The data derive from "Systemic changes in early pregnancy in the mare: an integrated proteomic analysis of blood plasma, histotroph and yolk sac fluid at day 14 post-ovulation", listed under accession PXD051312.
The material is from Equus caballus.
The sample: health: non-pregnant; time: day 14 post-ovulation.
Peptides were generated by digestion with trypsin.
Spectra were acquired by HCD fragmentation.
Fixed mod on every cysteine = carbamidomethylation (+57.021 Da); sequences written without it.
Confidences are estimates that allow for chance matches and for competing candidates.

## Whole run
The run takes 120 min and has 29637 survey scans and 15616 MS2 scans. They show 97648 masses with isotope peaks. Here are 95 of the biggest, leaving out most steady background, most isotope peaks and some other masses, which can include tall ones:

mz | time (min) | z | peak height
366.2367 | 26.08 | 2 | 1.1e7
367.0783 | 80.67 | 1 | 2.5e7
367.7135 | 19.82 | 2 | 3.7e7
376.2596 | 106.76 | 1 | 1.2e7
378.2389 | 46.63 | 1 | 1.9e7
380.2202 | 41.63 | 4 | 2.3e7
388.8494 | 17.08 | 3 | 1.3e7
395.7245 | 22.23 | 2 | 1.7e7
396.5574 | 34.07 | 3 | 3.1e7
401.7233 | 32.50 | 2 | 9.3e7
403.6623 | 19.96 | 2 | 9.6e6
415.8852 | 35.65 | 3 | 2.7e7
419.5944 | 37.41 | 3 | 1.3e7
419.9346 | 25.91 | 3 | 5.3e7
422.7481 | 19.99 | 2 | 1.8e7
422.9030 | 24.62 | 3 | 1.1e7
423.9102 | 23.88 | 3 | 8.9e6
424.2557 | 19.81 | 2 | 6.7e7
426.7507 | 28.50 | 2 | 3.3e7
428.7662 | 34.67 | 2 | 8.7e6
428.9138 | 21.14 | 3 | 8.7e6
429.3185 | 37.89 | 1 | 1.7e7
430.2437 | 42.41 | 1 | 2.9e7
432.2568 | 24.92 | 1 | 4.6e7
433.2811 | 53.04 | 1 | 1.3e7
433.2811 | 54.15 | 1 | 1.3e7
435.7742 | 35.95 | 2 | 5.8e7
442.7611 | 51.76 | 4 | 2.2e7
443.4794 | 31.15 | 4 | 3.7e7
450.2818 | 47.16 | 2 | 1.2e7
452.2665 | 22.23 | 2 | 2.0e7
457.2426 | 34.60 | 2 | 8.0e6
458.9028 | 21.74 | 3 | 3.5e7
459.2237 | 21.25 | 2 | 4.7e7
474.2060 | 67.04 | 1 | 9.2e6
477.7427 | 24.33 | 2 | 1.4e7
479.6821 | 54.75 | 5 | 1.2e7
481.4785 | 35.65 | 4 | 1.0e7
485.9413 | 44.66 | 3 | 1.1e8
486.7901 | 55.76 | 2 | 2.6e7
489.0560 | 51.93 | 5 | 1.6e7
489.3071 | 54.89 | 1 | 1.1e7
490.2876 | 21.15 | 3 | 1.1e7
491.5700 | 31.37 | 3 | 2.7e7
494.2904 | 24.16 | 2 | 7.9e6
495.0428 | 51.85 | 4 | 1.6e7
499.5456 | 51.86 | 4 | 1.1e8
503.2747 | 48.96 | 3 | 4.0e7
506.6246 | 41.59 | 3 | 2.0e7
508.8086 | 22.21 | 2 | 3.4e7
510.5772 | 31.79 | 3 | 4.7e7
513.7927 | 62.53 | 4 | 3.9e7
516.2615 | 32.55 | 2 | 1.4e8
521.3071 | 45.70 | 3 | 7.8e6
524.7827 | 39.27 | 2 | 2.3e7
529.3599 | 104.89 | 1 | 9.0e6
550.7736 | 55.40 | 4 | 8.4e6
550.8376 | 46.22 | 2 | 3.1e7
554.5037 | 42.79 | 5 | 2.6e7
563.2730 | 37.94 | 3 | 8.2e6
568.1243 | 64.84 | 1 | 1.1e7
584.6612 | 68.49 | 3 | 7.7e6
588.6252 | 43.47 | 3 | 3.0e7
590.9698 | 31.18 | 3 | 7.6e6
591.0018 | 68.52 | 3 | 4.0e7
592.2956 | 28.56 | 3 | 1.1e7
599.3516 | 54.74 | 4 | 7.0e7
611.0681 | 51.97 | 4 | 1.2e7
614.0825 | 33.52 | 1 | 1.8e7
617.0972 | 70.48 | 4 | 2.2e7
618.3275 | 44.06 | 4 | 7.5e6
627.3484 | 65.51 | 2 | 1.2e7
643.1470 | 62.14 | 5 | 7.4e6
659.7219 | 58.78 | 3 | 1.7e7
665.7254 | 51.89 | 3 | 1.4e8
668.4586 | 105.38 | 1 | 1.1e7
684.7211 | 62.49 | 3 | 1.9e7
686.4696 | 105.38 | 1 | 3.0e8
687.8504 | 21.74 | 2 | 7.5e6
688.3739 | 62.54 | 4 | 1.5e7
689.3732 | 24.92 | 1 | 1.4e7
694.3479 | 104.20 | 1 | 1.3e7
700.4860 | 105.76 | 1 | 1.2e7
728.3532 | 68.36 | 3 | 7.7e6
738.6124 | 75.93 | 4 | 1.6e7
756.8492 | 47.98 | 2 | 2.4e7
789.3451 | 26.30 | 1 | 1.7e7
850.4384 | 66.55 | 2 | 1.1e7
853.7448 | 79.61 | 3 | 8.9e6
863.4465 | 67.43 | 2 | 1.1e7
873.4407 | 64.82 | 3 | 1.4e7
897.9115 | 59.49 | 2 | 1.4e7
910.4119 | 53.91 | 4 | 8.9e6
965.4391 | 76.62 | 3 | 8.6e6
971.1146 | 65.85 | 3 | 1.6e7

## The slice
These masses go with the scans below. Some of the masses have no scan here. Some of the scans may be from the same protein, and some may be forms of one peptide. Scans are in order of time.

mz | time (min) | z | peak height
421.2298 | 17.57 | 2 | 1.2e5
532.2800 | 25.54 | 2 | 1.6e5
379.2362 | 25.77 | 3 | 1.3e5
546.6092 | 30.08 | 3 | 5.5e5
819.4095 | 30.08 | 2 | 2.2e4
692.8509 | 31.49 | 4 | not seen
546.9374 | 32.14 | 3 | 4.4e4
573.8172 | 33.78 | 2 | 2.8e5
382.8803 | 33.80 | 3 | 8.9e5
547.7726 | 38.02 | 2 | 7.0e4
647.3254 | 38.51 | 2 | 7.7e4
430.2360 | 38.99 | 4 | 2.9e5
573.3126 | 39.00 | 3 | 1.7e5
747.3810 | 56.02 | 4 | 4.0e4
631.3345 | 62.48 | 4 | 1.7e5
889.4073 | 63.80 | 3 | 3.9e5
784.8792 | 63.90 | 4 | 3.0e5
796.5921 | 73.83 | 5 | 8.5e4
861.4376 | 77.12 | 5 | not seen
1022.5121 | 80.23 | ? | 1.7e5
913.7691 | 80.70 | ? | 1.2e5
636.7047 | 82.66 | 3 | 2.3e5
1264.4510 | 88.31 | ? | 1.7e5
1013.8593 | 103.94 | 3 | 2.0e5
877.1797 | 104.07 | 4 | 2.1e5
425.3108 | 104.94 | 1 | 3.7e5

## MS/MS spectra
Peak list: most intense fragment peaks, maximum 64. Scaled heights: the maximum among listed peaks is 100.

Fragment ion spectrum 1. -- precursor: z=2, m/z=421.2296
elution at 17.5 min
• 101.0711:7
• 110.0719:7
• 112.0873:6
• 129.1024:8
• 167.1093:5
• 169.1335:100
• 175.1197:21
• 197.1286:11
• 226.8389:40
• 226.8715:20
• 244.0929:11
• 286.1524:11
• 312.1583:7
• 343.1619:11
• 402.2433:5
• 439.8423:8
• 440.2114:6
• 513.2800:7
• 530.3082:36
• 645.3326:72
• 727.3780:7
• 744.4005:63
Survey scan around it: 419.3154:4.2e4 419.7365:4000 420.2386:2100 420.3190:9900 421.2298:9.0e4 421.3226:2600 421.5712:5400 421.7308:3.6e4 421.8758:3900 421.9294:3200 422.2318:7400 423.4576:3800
Fragment ions:
m/z 175.1197: y1 +R
m/z 402.2433: y3 +VQ
m/z 530.3082: y4 +Q
m/z 645.3326: y5 +D
m/z 744.4005: y6 +V
m/z 197.1286: b2 +PV
m/z 312.1583: b3 +D
m/z 440.2114: b4 +Q
m/z 286.1524: y2-NH3
m/z 513.2800: y4-NH3
m/z 727.3780: y6-NH3
m/z 169.1335: a2
m/z 244.0929: int. DQ
m/z 343.1619: int. VDQ
m/z 101.0711: imm. Q
m/z 112.0873: imm. R-NH3
Match: PVDQVQR (very high)
From: Haptoglobin (LOC100067869, F6XWM5)

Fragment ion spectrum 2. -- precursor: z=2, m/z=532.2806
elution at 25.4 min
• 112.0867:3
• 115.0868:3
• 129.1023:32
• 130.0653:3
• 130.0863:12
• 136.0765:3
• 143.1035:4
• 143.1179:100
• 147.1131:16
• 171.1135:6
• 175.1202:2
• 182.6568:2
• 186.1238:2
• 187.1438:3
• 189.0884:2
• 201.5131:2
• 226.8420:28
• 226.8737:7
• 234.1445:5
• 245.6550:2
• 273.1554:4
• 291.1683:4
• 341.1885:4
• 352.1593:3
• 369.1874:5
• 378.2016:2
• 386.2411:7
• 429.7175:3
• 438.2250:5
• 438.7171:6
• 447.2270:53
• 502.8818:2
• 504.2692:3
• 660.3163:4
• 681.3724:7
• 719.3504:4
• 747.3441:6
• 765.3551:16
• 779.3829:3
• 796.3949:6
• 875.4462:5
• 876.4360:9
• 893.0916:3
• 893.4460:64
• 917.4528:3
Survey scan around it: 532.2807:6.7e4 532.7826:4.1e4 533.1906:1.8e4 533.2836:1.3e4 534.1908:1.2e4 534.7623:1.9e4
Fragment ions:
m/z 147.1131: y1 +K
m/z 234.1445: y2 +S
m/z 291.1683: y3 +G
m/z 378.2016: y4 +S
m/z 681.3724: y6 +RF
m/z 341.1885: y6++
m/z 796.3949: y7 +D
m/z 893.4460: y8 +P
m/z 447.2270: y8++
m/z 171.1135: b2 +GI
m/z 917.4528: b9
m/z 129.1023: y1-H2O
m/z 130.0863: y1-NH3
m/z 273.1554: y3-H2O
m/z 779.3829: y7-NH3
m/z 875.4462: y8-H2O
m/z 876.4360: y8-NH3
m/z 438.2250: y8-H2O++
m/z 438.7171: y8-NH3++
m/z 143.1179: a2
m/z 369.1874: int. PDR
m/z 660.3163: int. PDRFSG
m/z 112.0867: imm. R-NH3
Match: GIPDRFSGSK (very high)
From: Immmunoglobulin lambda light chain variable region (IGL, A0A0A1E4E7)

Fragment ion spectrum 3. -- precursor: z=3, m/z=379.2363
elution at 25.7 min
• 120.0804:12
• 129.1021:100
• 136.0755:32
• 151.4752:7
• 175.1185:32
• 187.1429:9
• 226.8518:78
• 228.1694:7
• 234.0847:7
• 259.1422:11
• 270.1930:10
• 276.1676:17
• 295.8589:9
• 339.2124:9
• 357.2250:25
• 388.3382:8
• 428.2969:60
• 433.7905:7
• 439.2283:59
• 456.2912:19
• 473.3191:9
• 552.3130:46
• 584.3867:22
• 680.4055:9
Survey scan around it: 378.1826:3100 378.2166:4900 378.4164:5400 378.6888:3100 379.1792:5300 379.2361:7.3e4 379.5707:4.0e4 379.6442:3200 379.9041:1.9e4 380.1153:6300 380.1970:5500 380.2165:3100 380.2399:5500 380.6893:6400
Fragment ions:
m/z 175.1185: y1 +R
m/z 276.1676: y2 +T
m/z 439.2283: y3 +Y
m/z 552.3130: y4 +L
m/z 680.4055: y5 +K
m/z 270.1930: b2 +RL
m/z 357.2250: b3 +S
m/z 456.2912: b4 +V
m/z 584.3867: b5 +K
m/z 259.1422: y2-NH3
m/z 339.2124: b3-H2O
m/z 428.2969: a4
m/z 228.1694: int. VK
m/z 136.0755: imm. Y
Match: RLSVKLYTR (very high)
From: a variant or close relative of TNF receptor associated factor 2 (C8G, F6Y0C1)

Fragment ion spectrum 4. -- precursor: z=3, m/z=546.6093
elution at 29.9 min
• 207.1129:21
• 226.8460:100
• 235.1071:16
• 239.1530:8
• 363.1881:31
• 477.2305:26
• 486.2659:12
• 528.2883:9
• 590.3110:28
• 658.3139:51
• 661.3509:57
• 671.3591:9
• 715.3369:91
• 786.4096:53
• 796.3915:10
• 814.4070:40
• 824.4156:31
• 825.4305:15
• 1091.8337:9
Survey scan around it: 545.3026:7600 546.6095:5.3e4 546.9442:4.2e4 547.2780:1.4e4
Fragment ions:
m/z 363.1881: y3 +SEK
m/z 477.2305: y4 +N
m/z 590.3110: y5 +L
m/z 661.3509: y6 +A
m/z 824.4156: y7 +Y
m/z 486.2659: b4
m/z 658.3139: b6 +GD
m/z 715.3369: b7 +G
m/z 814.4070: b8 +V
m/z 796.3915: b8-H2O
m/z 786.4096: a8
m/z 207.1129: int. YA-CO
m/z 235.1071: int. YA
Match: LRSEGDGVYALNSEK (very high)
From: Haptoglobin (LOC100067869, F6XWM5)

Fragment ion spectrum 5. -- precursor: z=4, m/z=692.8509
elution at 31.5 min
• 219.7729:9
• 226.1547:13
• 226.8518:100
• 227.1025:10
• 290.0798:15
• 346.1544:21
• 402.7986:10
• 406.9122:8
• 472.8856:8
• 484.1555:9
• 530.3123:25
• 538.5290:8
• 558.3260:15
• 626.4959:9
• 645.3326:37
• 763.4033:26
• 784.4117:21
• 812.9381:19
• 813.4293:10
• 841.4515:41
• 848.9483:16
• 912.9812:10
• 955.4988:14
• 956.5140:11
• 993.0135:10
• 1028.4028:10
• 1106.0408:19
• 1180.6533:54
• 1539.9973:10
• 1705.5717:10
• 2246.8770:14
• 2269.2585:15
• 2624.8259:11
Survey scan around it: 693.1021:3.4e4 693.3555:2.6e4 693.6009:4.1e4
Fragment ions:
m/z 530.3123: y4
m/z 645.3326: y5 +D
m/z 841.4515: y7 +PV
m/z 955.4988: y8 +N
m/z 1180.6533: y10 +PK
m/z 763.4033: y13++ +CGK
m/z 812.9381: y14++ +V
m/z 912.9812: y16++ +EA
m/z 1106.0408: y19++ +PEC
m/z 558.3260: b6
m/z 784.4117: b8 +PE
m/z 226.1547: int. KP
m/z 227.1025: int. PE
m/z 290.0798: int. EC
m/z 346.1544: int. CGK
Match: ASGTKLPECEAVCGKPKNPVDQVQR (high)
From: Haptoglobin (LOC100067869, F6XWM5)

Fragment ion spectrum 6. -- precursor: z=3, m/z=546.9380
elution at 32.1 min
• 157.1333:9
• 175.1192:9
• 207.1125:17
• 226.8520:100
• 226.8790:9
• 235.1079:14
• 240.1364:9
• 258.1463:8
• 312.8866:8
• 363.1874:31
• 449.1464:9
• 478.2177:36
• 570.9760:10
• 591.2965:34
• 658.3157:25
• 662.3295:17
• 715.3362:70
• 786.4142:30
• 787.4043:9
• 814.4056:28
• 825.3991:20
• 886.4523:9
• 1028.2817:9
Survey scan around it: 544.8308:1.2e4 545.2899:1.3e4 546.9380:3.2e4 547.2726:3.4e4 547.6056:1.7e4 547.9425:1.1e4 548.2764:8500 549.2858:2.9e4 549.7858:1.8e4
Relative to scan 4, the neutral mass is about 0.99 Da heavier. Shared peaks include that scan's b6, b7, b8 and y3. Moved by the same mass: that scan's y4 to 478.2177, y5 to 591.2965, y6 to 662.3295, y7 to 825.3991.
Fragment ions:
m/z 363.1874: y3 +SEK
m/z 478.2177: y4 +N(+0.98)
m/z 591.2965: y5 +L
m/z 662.3295: y6 +A
m/z 825.3991: y7 +Y
m/z 658.3157: b6
m/z 715.3362: b7 +G
m/z 814.4056: b8 +V
m/z 258.1463: y2-H2O
m/z 786.4142: a8
m/z 207.1125: int. YA-CO
m/z 235.1079: int. YA
Match: LRSEGDGVYALN(+0.98)SEK (very high)
From: Haptoglobin (LOC100067869, F6XWM5)

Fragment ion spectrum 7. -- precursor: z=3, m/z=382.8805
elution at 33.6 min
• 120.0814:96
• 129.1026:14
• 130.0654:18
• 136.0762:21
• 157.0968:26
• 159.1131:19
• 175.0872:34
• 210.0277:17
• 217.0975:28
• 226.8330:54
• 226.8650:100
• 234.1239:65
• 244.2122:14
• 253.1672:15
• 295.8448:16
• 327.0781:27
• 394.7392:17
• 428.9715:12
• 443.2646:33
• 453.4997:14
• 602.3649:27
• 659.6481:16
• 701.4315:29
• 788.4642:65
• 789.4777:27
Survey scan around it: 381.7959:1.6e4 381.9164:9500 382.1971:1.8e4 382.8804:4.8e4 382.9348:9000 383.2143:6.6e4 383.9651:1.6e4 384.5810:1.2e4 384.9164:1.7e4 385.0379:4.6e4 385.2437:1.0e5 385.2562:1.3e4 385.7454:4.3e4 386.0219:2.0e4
Fragment ions:
m/z 602.3649: y5
m/z 701.4315: y6 +V
m/z 788.4642: y7 +S
m/z 394.7392: y7++
m/z 443.2646: y8++ +P
m/z 295.8448: y8+++
m/z 129.1026: y1-H2O
m/z 234.1239: a2
m/z 120.0814: imm. F
Match: NFPSVLREGK (high)
From: Ig mu chain C region (IGHM, A0A3Q2H908)

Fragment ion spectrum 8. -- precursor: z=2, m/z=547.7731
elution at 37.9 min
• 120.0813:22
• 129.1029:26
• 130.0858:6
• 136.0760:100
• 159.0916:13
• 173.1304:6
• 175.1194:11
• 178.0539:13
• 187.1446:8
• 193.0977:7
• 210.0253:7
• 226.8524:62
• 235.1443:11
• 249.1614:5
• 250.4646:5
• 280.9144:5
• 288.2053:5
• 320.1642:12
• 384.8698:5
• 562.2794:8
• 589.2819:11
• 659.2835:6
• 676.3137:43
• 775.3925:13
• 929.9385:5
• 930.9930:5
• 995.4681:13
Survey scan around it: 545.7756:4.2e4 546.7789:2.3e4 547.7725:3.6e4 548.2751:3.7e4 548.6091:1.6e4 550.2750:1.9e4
Fragment ions:
m/z 589.2819: y5
m/z 676.3137: y6 +S
m/z 775.3925: y7 +V
m/z 995.4681: y9 +GY
m/z 320.1642: b3 +VGY
m/z 659.2835: y6-NH3
m/z 129.1029: a2
m/z 136.0760: imm. Y
m/z 159.0916: imm. W
Match: VGYVSGWGRN (high)
From: Haptoglobin (LOC100067869, F6XWM5)

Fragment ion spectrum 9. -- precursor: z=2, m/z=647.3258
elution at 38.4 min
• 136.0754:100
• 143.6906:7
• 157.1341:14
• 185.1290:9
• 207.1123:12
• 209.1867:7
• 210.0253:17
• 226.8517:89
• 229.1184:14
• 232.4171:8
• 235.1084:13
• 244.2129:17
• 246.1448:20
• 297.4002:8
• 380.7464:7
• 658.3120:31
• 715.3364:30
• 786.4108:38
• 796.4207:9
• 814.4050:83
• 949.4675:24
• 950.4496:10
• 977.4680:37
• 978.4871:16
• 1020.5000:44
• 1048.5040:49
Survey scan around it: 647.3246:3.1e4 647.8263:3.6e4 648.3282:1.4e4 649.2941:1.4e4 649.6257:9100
Against scan 4, this peptide measures about 344.17 Da lighter. The peaks in common include that scan's b6, b7 and b8. Moved by the same mass: that scan's y5 to 246.1448 (y2 here).
Fragment ions:
m/z 246.1448: y2 +LN
m/z 658.3120: b6
m/z 715.3364: b7 +G
m/z 814.4050: b8 +V
m/z 977.4680: b9 +Y
m/z 1048.5040: b10 +A
m/z 229.1184: y2-NH3
m/z 786.4108: a8
m/z 949.4675: a9
m/z 157.1341: int. AL-CO
m/z 185.1290: int. AL
m/z 207.1123: int. YA-CO
m/z 235.1084: int. YA
m/z 136.0754: imm. Y
Match: LRSEGDGVYALN (high)
From: Haptoglobin (LOC100067869, F6XWM5)

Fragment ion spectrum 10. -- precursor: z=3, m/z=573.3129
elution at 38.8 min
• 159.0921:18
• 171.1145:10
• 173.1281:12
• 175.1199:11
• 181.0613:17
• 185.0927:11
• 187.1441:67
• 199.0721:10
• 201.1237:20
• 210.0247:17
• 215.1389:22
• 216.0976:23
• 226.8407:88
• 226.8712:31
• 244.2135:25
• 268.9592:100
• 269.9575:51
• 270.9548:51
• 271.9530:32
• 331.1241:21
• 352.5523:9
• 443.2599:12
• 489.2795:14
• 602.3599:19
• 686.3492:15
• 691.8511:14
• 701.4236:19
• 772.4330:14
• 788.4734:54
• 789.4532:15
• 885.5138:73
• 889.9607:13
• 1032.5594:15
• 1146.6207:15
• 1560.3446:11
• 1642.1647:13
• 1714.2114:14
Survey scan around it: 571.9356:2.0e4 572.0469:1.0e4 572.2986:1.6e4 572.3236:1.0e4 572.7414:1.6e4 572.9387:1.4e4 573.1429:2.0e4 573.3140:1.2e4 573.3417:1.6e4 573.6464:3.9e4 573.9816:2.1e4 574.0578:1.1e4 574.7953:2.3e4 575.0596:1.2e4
Relative to scan 7, the neutral mass is about 571.30 Da heavier. The peaks in common include that scan's y5, y6, y7 and y8++.
Fragment ions:
m/z 489.2795: y4
m/z 602.3599: y5 +L
m/z 701.4236: y6 +V
m/z 788.4734: y7 +S
m/z 885.5138: y8 +P
m/z 443.2599: y8++
m/z 1146.6207: y10 +NF
m/z 216.0976: b2 +SQ
m/z 331.1241: b3 +D
m/z 686.3492: b6 +IKN
m/z 199.0721: b2-NH3
Match: SQDIKNFPSVLREGK (very high)
From: Ig mu chain C region (IGHM, A0A3Q2H908)

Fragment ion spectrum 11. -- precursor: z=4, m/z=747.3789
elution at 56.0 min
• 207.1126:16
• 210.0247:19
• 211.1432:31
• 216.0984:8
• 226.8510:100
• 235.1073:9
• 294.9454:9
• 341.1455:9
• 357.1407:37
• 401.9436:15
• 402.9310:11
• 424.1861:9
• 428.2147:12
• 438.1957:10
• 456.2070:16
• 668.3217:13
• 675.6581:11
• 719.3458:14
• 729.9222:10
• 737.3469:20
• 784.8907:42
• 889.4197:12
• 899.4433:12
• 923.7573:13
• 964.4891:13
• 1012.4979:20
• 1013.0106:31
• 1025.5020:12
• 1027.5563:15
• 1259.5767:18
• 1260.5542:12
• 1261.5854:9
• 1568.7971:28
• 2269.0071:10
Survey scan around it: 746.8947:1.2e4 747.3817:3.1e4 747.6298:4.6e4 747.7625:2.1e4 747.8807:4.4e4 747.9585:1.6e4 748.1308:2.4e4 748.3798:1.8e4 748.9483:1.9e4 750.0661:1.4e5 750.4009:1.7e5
Fragment ions:
m/z 899.4433: y8
m/z 1259.5767: y11 +CTV
m/z 1568.7971: y14 +PLV
m/z 784.8907: y14++
m/z 1012.4979: y19++
m/z 737.3469: b7
m/z 719.3458: b7-H2O
m/z 357.1407: int. PSGD
m/z 456.2070: int. PSGDV
Match: YTASSQVLLPSGDVPLVCTVNHSN(+0.98)GNKK (very low); or YTASSQVLLPSGDVPLVCTVN(+0.98)HSNGNKK (very low); or YTASSQVLLPSGDVPLVCTVNHSNGN(+0.98)KK (very low)
The fragments leave the site open.
From: Ig mu chain C region (IGHM, A0A3Q2H908), if the peptide is right

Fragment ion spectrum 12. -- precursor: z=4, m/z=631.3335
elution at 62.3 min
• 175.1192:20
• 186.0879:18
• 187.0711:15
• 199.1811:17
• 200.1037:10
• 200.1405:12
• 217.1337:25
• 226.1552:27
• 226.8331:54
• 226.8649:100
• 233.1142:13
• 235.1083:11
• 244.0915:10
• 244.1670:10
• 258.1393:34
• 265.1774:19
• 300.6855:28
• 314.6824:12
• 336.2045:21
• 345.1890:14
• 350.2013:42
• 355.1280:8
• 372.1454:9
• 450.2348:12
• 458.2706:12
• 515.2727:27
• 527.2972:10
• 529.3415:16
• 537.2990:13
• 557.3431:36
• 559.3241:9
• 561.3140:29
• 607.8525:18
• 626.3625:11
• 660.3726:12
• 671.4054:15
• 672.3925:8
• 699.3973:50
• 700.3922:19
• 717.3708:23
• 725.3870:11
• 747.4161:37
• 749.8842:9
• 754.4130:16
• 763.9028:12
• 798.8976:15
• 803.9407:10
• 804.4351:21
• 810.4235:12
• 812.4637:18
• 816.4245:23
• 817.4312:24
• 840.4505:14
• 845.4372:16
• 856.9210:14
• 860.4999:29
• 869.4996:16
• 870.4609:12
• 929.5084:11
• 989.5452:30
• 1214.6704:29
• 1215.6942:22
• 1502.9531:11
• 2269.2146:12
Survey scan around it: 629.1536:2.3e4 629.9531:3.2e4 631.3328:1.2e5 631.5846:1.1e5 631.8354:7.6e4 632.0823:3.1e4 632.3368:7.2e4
Fragment ions:
m/z 175.1192: y1 +R
m/z 561.3140: y4 +SWL
m/z 747.4161: y6 +SV
m/z 860.4999: y7 +I
m/z 989.5452: y8 +E
m/z 559.3241: y9++ +K
m/z 607.8525: y10++ +P
m/z 803.9407: y14++
m/z 345.1890: b3 +TSR
m/z 458.2706: b4 +L
m/z 557.3431: b5 +V
m/z 717.3708: b6 +C
m/z 845.4372: b7 +Q
m/z 817.4312: a7
Match: TSRLVCQATGFSPKEISVSWLR (very high)
From: Ig mu chain C region (IGHM, A0A3Q2H908)

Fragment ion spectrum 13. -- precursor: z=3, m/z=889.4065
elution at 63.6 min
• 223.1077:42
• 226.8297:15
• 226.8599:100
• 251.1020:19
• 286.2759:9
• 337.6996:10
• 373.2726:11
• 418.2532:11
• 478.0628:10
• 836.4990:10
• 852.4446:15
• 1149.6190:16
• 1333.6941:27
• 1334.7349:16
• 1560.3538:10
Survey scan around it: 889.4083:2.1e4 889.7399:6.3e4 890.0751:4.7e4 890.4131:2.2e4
Fragment ions:
m/z 852.4446: y6
m/z 1149.6190: y9 +PTV
m/z 1333.6941: y11 +PS
m/z 251.1020: b2 +SY
m/z 337.6996: y5-H2O++
m/z 223.1077: a2
Match: SYLSMVGSCCTSPSPTVCFLKER (low)
From: Vitamin D-binding protein (GC, F6T0P6), if the peptide is right

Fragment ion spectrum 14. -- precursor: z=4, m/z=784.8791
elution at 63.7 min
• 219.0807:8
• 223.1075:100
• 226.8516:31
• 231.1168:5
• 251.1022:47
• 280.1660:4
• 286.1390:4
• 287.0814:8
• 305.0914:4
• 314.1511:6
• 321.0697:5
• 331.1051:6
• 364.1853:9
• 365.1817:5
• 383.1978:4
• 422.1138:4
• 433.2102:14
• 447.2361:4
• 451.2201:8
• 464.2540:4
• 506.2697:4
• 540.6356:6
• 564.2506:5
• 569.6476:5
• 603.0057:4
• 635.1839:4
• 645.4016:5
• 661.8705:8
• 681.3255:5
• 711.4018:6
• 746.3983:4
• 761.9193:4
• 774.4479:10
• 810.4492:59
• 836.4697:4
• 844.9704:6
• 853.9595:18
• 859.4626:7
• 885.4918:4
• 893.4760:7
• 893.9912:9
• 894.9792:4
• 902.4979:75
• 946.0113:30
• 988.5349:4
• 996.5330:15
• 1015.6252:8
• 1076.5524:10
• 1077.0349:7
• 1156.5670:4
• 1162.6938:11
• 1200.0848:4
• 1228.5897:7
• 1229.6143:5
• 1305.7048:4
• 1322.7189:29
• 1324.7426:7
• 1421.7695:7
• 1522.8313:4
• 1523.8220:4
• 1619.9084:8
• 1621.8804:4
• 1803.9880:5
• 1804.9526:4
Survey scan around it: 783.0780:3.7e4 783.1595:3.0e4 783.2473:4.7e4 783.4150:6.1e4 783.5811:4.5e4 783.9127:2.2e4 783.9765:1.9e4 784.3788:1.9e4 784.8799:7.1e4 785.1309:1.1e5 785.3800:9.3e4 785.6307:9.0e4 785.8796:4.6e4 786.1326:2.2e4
Fragment ions:
m/z 645.4016: y5
m/z 774.4479: y6 +E
m/z 1015.6252: y8 +LK
m/z 1162.6938: y9 +F
m/z 1322.7189: y10 +C
m/z 661.8705: y10++
m/z 1421.7695: y11 +V
m/z 711.4018: y11++
m/z 1522.8313: y12 +T
m/z 761.9193: y12++
m/z 1619.9084: y13 +P
m/z 810.4492: y13++
m/z 540.6356: y13+++
m/z 853.9595: y14++ +S
m/z 569.6476: y14+++
m/z 1803.9880: y15 +P
m/z 902.4979: y15++
m/z 946.0113: y16++ +S
m/z 996.5330: y17++ +T
m/z 1076.5524: y18++ +C
m/z 1156.5670: y19++ +C
m/z 1200.0848: y20++ +S
m/z 1228.5897: y21++ +G
m/z 251.1022: b2 +SY
m/z 364.1853: b3 +L
m/z 451.2201: b4 +S
m/z 681.3255: b6 +MV
m/z 1305.7048: y10-NH3
m/z 844.9704: y14-H2O++
m/z 893.4760: y15-H2O++
m/z 893.9912: y15-NH3++
m/z 433.2102: b4-H2O
m/z 564.2506: b5-H2O
m/z 223.1075: a2
m/z 219.0807: int. SM
m/z 231.1168: int. MV
m/z 286.1390: int. TSP
m/z 287.0814: int. GSC-H2O
m/z 305.0914: int. GSC
m/z 321.0697: int. CC
m/z 422.1138: int. CCT
m/z 1523.8220: y12 isotope
Match: SYLSMVGSCCTSPSPTVCFLKERLQTK (very high)
From: Vitamin D-binding protein (GC, F6T0P6)

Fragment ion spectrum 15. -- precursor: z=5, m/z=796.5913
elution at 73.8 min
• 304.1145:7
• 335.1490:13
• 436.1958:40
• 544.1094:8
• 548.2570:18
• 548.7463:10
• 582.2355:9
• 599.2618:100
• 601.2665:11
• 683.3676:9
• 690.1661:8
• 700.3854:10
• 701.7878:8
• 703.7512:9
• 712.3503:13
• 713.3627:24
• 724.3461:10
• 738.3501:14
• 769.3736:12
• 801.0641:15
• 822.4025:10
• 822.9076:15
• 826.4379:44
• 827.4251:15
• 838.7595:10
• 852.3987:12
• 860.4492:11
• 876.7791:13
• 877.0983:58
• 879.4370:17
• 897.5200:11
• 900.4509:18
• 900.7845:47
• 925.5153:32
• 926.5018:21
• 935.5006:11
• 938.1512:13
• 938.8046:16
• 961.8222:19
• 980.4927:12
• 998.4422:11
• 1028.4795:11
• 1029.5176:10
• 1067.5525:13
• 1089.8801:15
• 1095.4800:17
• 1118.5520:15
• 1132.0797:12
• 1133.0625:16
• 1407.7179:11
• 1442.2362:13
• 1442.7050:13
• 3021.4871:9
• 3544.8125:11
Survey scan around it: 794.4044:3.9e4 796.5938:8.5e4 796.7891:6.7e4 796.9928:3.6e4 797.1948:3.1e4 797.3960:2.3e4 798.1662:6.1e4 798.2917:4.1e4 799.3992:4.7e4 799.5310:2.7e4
Fragment ions:
m/z 335.1490: y2 +CR
m/z 436.1958: y3 +T
m/z 599.2618: y4 +Y
m/z 712.3503: y5 +L
m/z 769.3736: y6 +G
m/z 998.4422: y9 +GDG
m/z 1095.4800: y10 +P
m/z 548.2570: y10++
m/z 713.3627: b6
m/z 826.4379: b7 +L
m/z 925.5153: b8 +V
m/z 1132.0797: b20++
m/z 876.7791: b23+++ +HLD
m/z 900.4509: b24+++ +A
m/z 938.1512: b25+++ +L
m/z 1442.2362: b26++ +A
m/z 961.8222: b26+++
m/z 582.2355: y4-NH3
m/z 724.3461: y14-H2O++
m/z 897.5200: a8
m/z 900.7845: b24+++ isotope
Match: RGEQELLVPMSSAYPDRVSFHLDALAPGDGGLYTCR with an M+1 precursor (high)
From: Alpha-1-B glycoprotein (A1BG, F6VJR6)

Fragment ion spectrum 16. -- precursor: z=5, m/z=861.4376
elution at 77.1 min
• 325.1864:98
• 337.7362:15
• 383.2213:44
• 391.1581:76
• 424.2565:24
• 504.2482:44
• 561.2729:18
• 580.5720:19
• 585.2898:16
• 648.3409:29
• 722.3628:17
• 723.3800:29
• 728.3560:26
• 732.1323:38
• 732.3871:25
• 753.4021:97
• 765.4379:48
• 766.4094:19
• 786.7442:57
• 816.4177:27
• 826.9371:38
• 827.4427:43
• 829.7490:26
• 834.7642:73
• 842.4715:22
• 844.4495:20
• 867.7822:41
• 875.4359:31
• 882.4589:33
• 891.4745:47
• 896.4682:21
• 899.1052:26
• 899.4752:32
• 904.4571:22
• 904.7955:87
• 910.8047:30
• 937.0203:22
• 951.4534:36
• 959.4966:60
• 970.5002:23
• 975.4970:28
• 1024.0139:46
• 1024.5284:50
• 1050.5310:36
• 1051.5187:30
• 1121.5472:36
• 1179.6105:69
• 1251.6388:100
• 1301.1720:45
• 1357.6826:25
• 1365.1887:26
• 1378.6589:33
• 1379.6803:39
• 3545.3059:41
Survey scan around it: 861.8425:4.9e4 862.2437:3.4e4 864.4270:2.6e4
Fragment ions:
m/z 765.4379: y6
m/z 383.2213: y6++
m/z 648.3409: y12++
m/z 753.4021: y14++ +PL
m/z 826.9371: y15++ +F
m/z 959.4966: y17++ +HQ
m/z 1024.0139: y18++ +E
m/z 1179.6105: y21++ +PTI
m/z 786.7442: y21+++
m/z 1251.6388: y23++ +GS
m/z 834.7642: y23+++
m/z 1301.1720: y24++ +V
m/z 867.7822: y24+++
m/z 1365.1887: y25++ +Q
m/z 391.1581: b3 +DFQ
m/z 504.2482: b4 +L
m/z 951.4534: b8
m/z 1050.5310: b9 +V
m/z 1121.5472: b10 +A
m/z 1378.6589: b12 +QE
m/z 1051.5187: y9-NH3
m/z 882.4589: y16-NH3++
m/z 325.1864: int. PVQ
m/z 424.2565: int. PVQV
m/z 827.4427: y15++ isotope
Match: DFQLFKDGVAQEPVQVGSPTIEHQFPLGAVTSDTRGLYR (high)
From: Alpha-1-B glycoprotein (A1BG, F6VJR6)

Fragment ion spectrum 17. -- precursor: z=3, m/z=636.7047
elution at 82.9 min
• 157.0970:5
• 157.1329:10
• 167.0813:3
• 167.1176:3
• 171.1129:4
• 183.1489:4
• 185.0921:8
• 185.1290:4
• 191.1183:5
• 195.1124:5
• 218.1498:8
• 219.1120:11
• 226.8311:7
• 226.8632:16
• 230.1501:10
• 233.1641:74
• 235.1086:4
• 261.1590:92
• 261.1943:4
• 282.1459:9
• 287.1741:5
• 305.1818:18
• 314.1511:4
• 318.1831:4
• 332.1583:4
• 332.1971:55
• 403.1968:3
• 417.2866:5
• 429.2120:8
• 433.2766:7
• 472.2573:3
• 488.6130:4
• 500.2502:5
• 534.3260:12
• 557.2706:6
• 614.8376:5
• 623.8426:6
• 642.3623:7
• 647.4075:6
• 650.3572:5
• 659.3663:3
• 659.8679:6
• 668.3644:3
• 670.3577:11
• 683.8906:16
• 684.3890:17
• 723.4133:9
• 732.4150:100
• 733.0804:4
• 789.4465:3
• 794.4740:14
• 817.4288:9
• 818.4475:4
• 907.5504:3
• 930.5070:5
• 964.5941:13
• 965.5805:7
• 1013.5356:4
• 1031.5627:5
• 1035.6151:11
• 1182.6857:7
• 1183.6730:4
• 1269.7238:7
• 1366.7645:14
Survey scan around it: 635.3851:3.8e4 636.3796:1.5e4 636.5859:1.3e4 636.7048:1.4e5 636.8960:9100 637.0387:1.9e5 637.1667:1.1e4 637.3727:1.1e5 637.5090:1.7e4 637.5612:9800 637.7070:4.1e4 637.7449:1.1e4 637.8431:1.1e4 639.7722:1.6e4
Fragment ions:
m/z 218.1498: y2 +AK
m/z 305.1818: y3 +S
m/z 433.2766: y4 +K
m/z 534.3260: y5 +T
m/z 647.4075: y6 +L
m/z 794.4740: y7 +F
m/z 907.5504: y8 +I
m/z 964.5941: y9 +G
m/z 1035.6151: y10 +A
m/z 1182.6857: y11 +F
m/z 1269.7238: y12 +S
m/z 1366.7645: y13 +P
m/z 683.8906: y13++
m/z 732.4150: y14++ +P
m/z 261.1590: b2 +IF
m/z 332.1971: b3 +A
m/z 287.1741: y3-H2O
m/z 723.4133: y14-H2O++
m/z 233.1641: a2
m/z 157.0970: int. PS-CO
m/z 157.1329: int. AI-CO
m/z 167.0813: int. PS-H2O
m/z 167.1176: int. PP-CO
m/z 171.1129: int. GI
m/z 185.0921: int. PS
m/z 185.1290: int. AI
m/z 191.1183: int. FA-CO
m/z 195.1124: int. PP
m/z 219.1120: int. FA
m/z 230.1501: int. TK
m/z 235.1086: int. SF
m/z 282.1459: int. PPS
m/z 314.1511: int. PSF-H2O
m/z 318.1831: int. GIF
m/z 332.1583: int. PSF
m/z 403.1968: int. PSFA
m/z 429.2120: int. PPSF
m/z 500.2502: int. PPSFA
m/z 557.2706: int. PPSFAG
m/z 684.3890: y13++ isotope
Match: IFAIPPSFAGIFLTKSAK (very high)
From: Ig mu chain C region (IGHM, A0A3Q2H908)

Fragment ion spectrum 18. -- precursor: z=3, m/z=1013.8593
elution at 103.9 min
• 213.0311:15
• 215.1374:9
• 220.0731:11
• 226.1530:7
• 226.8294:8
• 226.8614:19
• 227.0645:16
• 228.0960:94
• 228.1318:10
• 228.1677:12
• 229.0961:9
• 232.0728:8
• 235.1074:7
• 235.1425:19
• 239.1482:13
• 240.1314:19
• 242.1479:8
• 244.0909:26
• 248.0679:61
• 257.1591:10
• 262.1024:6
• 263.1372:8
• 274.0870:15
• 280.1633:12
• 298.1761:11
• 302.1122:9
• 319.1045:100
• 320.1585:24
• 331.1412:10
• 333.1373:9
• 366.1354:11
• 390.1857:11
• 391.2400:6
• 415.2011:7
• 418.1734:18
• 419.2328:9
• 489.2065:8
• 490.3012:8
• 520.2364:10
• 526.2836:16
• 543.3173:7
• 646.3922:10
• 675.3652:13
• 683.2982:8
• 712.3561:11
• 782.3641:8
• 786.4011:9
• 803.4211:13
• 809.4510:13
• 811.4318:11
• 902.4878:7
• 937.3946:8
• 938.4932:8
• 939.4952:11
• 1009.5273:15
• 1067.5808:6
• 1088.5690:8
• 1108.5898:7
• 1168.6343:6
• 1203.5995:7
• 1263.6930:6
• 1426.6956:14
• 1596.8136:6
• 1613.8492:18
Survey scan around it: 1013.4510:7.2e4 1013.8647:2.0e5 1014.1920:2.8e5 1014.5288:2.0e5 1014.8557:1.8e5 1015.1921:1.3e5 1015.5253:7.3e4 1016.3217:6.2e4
Fragment ions:
m/z 262.1024: y2 +EN
m/z 333.1373: y3 +A
m/z 675.3652: y6 +KTI
m/z 803.4211: y7 +Q
m/z 902.4878: y8 +V
m/z 1088.5690: y9 +W
m/z 1203.5995: y10 +D
m/z 1613.8492: y14
m/z 248.0679: b2 +SC
m/z 319.1045: b3 +A
m/z 418.1734: b4 +V
m/z 489.2065: b5 +A
m/z 937.3946: b9
m/z 1426.6956: b13
m/z 244.0909: y2-H2O
m/z 786.4011: y7-NH3
m/z 1596.8136: y14-NH3
m/z 220.0731: a2
m/z 242.1479: int. AVA
m/z 280.1633: int. PSI-H2O
m/z 298.1761: int. PSI
m/z 320.1585: int. YGV
m/z 331.1412: int. CAV
m/z 490.3012: int. VYVK
m/z 526.2836: int. PSILD
Match: SCAVAEYGVYVKVPSILDWVQKTIAEN (very high)
From: Haptoglobin (LOC100067869, F6XWM5)

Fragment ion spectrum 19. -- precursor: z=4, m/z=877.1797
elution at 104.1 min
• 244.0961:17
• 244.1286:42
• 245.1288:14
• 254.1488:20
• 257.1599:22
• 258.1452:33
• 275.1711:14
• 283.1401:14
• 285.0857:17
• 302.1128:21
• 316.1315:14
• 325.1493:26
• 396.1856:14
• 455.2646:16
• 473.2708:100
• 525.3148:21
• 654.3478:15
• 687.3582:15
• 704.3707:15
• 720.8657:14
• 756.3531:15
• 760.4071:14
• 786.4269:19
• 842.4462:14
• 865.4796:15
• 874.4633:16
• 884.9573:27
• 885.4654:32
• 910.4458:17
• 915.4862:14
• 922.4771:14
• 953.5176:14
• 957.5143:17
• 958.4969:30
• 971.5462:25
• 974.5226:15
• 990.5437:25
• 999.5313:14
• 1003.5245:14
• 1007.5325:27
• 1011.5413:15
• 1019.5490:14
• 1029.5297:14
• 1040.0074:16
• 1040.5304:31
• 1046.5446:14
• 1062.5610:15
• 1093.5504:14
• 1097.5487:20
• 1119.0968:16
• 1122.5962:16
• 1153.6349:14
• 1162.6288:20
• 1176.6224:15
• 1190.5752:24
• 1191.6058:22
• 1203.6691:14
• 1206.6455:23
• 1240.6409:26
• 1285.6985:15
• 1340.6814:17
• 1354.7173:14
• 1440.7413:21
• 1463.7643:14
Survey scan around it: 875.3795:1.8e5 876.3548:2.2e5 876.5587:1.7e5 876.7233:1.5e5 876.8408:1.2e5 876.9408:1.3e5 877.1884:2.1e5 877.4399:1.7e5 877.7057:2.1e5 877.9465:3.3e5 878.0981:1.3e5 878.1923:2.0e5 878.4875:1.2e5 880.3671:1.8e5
Fragment ions:
m/z 275.1711: y2 +QK
m/z 525.3148: y4 +HL
m/z 654.3478: y5 +E
m/z 953.5176: y8 +EAV
m/z 1440.7413: y13
m/z 720.8657: y13++
m/z 884.9573: y16++ +SQL
m/z 958.4969: y17++ +F
m/z 1097.5487: y19++ +DY
m/z 1190.5752: y20++ +W
m/z 756.3531: b7
m/z 257.1599: y2-H2O
m/z 258.1452: y2-NH3
m/z 325.1493: b3-H2O
m/z 396.1856: b4-H2O
m/z 885.4654: y16++ isotope
Match: EVNADQVATVVWDYFSQLSNSAKEAVEHLQK (high)
From: Apolipoprotein A-IV (APOA4, F6RZ27)

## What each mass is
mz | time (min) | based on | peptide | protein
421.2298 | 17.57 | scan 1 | PVDQVQR | Haptoglobin (F6XWM5)
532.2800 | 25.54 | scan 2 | GIPDRFSGSK | IGL
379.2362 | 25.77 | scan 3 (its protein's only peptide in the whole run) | RLSVKLYTR | a variant or close relative of C8G (rests on one peptide)
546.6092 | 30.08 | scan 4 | LRSEGDGVYALNSEK | Haptoglobin (F6XWM5)
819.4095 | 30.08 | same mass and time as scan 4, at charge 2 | LRSEGDGVYALNSEK | Haptoglobin (F6XWM5)
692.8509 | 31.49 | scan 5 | ASGTKLPECEAVCGKPKNPVDQVQR | Haptoglobin (F6XWM5)
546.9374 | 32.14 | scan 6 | LRSEGDGVYALN(+0.98)SEK | Haptoglobin (F6XWM5)
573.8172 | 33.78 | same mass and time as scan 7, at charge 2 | NFPSVLREGK | IGHM
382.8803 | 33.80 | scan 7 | NFPSVLREGK | IGHM
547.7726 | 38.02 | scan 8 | VGYVSGWGRN | Haptoglobin (F6XWM5)
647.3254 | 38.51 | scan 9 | LRSEGDGVYALN | Haptoglobin (F6XWM5)
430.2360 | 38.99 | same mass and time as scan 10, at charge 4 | SQDIKNFPSVLREGK | IGHM
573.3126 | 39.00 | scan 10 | SQDIKNFPSVLREGK | IGHM
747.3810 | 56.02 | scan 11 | YTASSQVLLPSGDVPLVCTVNHSN(+0.98)GNKK (only a guess) | IGHM, if the peptide is right
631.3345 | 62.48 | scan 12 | TSRLVCQATGFSPKEISVSWLR | IGHM
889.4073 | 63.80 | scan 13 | SYLSMVGSCCTSPSPTVCFLKER (uncertain) | Vitamin D-binding protein (F6T0P6), if the peptide is right
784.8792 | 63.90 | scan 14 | SYLSMVGSCCTSPSPTVCFLKERLQTK | Vitamin D-binding protein (F6T0P6)
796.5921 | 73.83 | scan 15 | RGEQELLVPMSSAYPDRVSFHLDALAPGDGGLYTCR with an M+1 precursor | A1BG
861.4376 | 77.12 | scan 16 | DFQLFKDGVAQEPVQVGSPTIEHQFPLGAVTSDTRGLYR | A1BG
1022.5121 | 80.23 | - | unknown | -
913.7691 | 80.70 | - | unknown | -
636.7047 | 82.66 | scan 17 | IFAIPPSFAGIFLTKSAK | IGHM
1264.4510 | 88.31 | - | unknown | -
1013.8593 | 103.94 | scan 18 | SCAVAEYGVYVKVPSILDWVQKTIAEN | Haptoglobin (F6XWM5)
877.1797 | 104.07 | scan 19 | EVNADQVATVVWDYFSQLSNSAKEAVEHLQK | APOA4
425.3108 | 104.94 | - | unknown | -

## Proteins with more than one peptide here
- Scans 1, 4, 5, 6, 8, 9 and 18: 6 peptides of Haptoglobin (LOC100067869, F6XWM5). These scans cover residues 77-91, 97-121, 238-247 and 340-366 of its 366 residues.
- Scans 7, 10, 12 and 17: 4 peptides of Ig mu chain C region (IGHM, A0A3Q2H908). These scans cover residues 181-195, 256-277 and 351-368 of its 601 residues. Scan 11 may belong here too.
- Scans 15 and 16: 2 peptides of Alpha-1-B glycoprotein (A1BG, F6VJR6). These scans cover residues 57-95 and 248-283 of its 506 residues.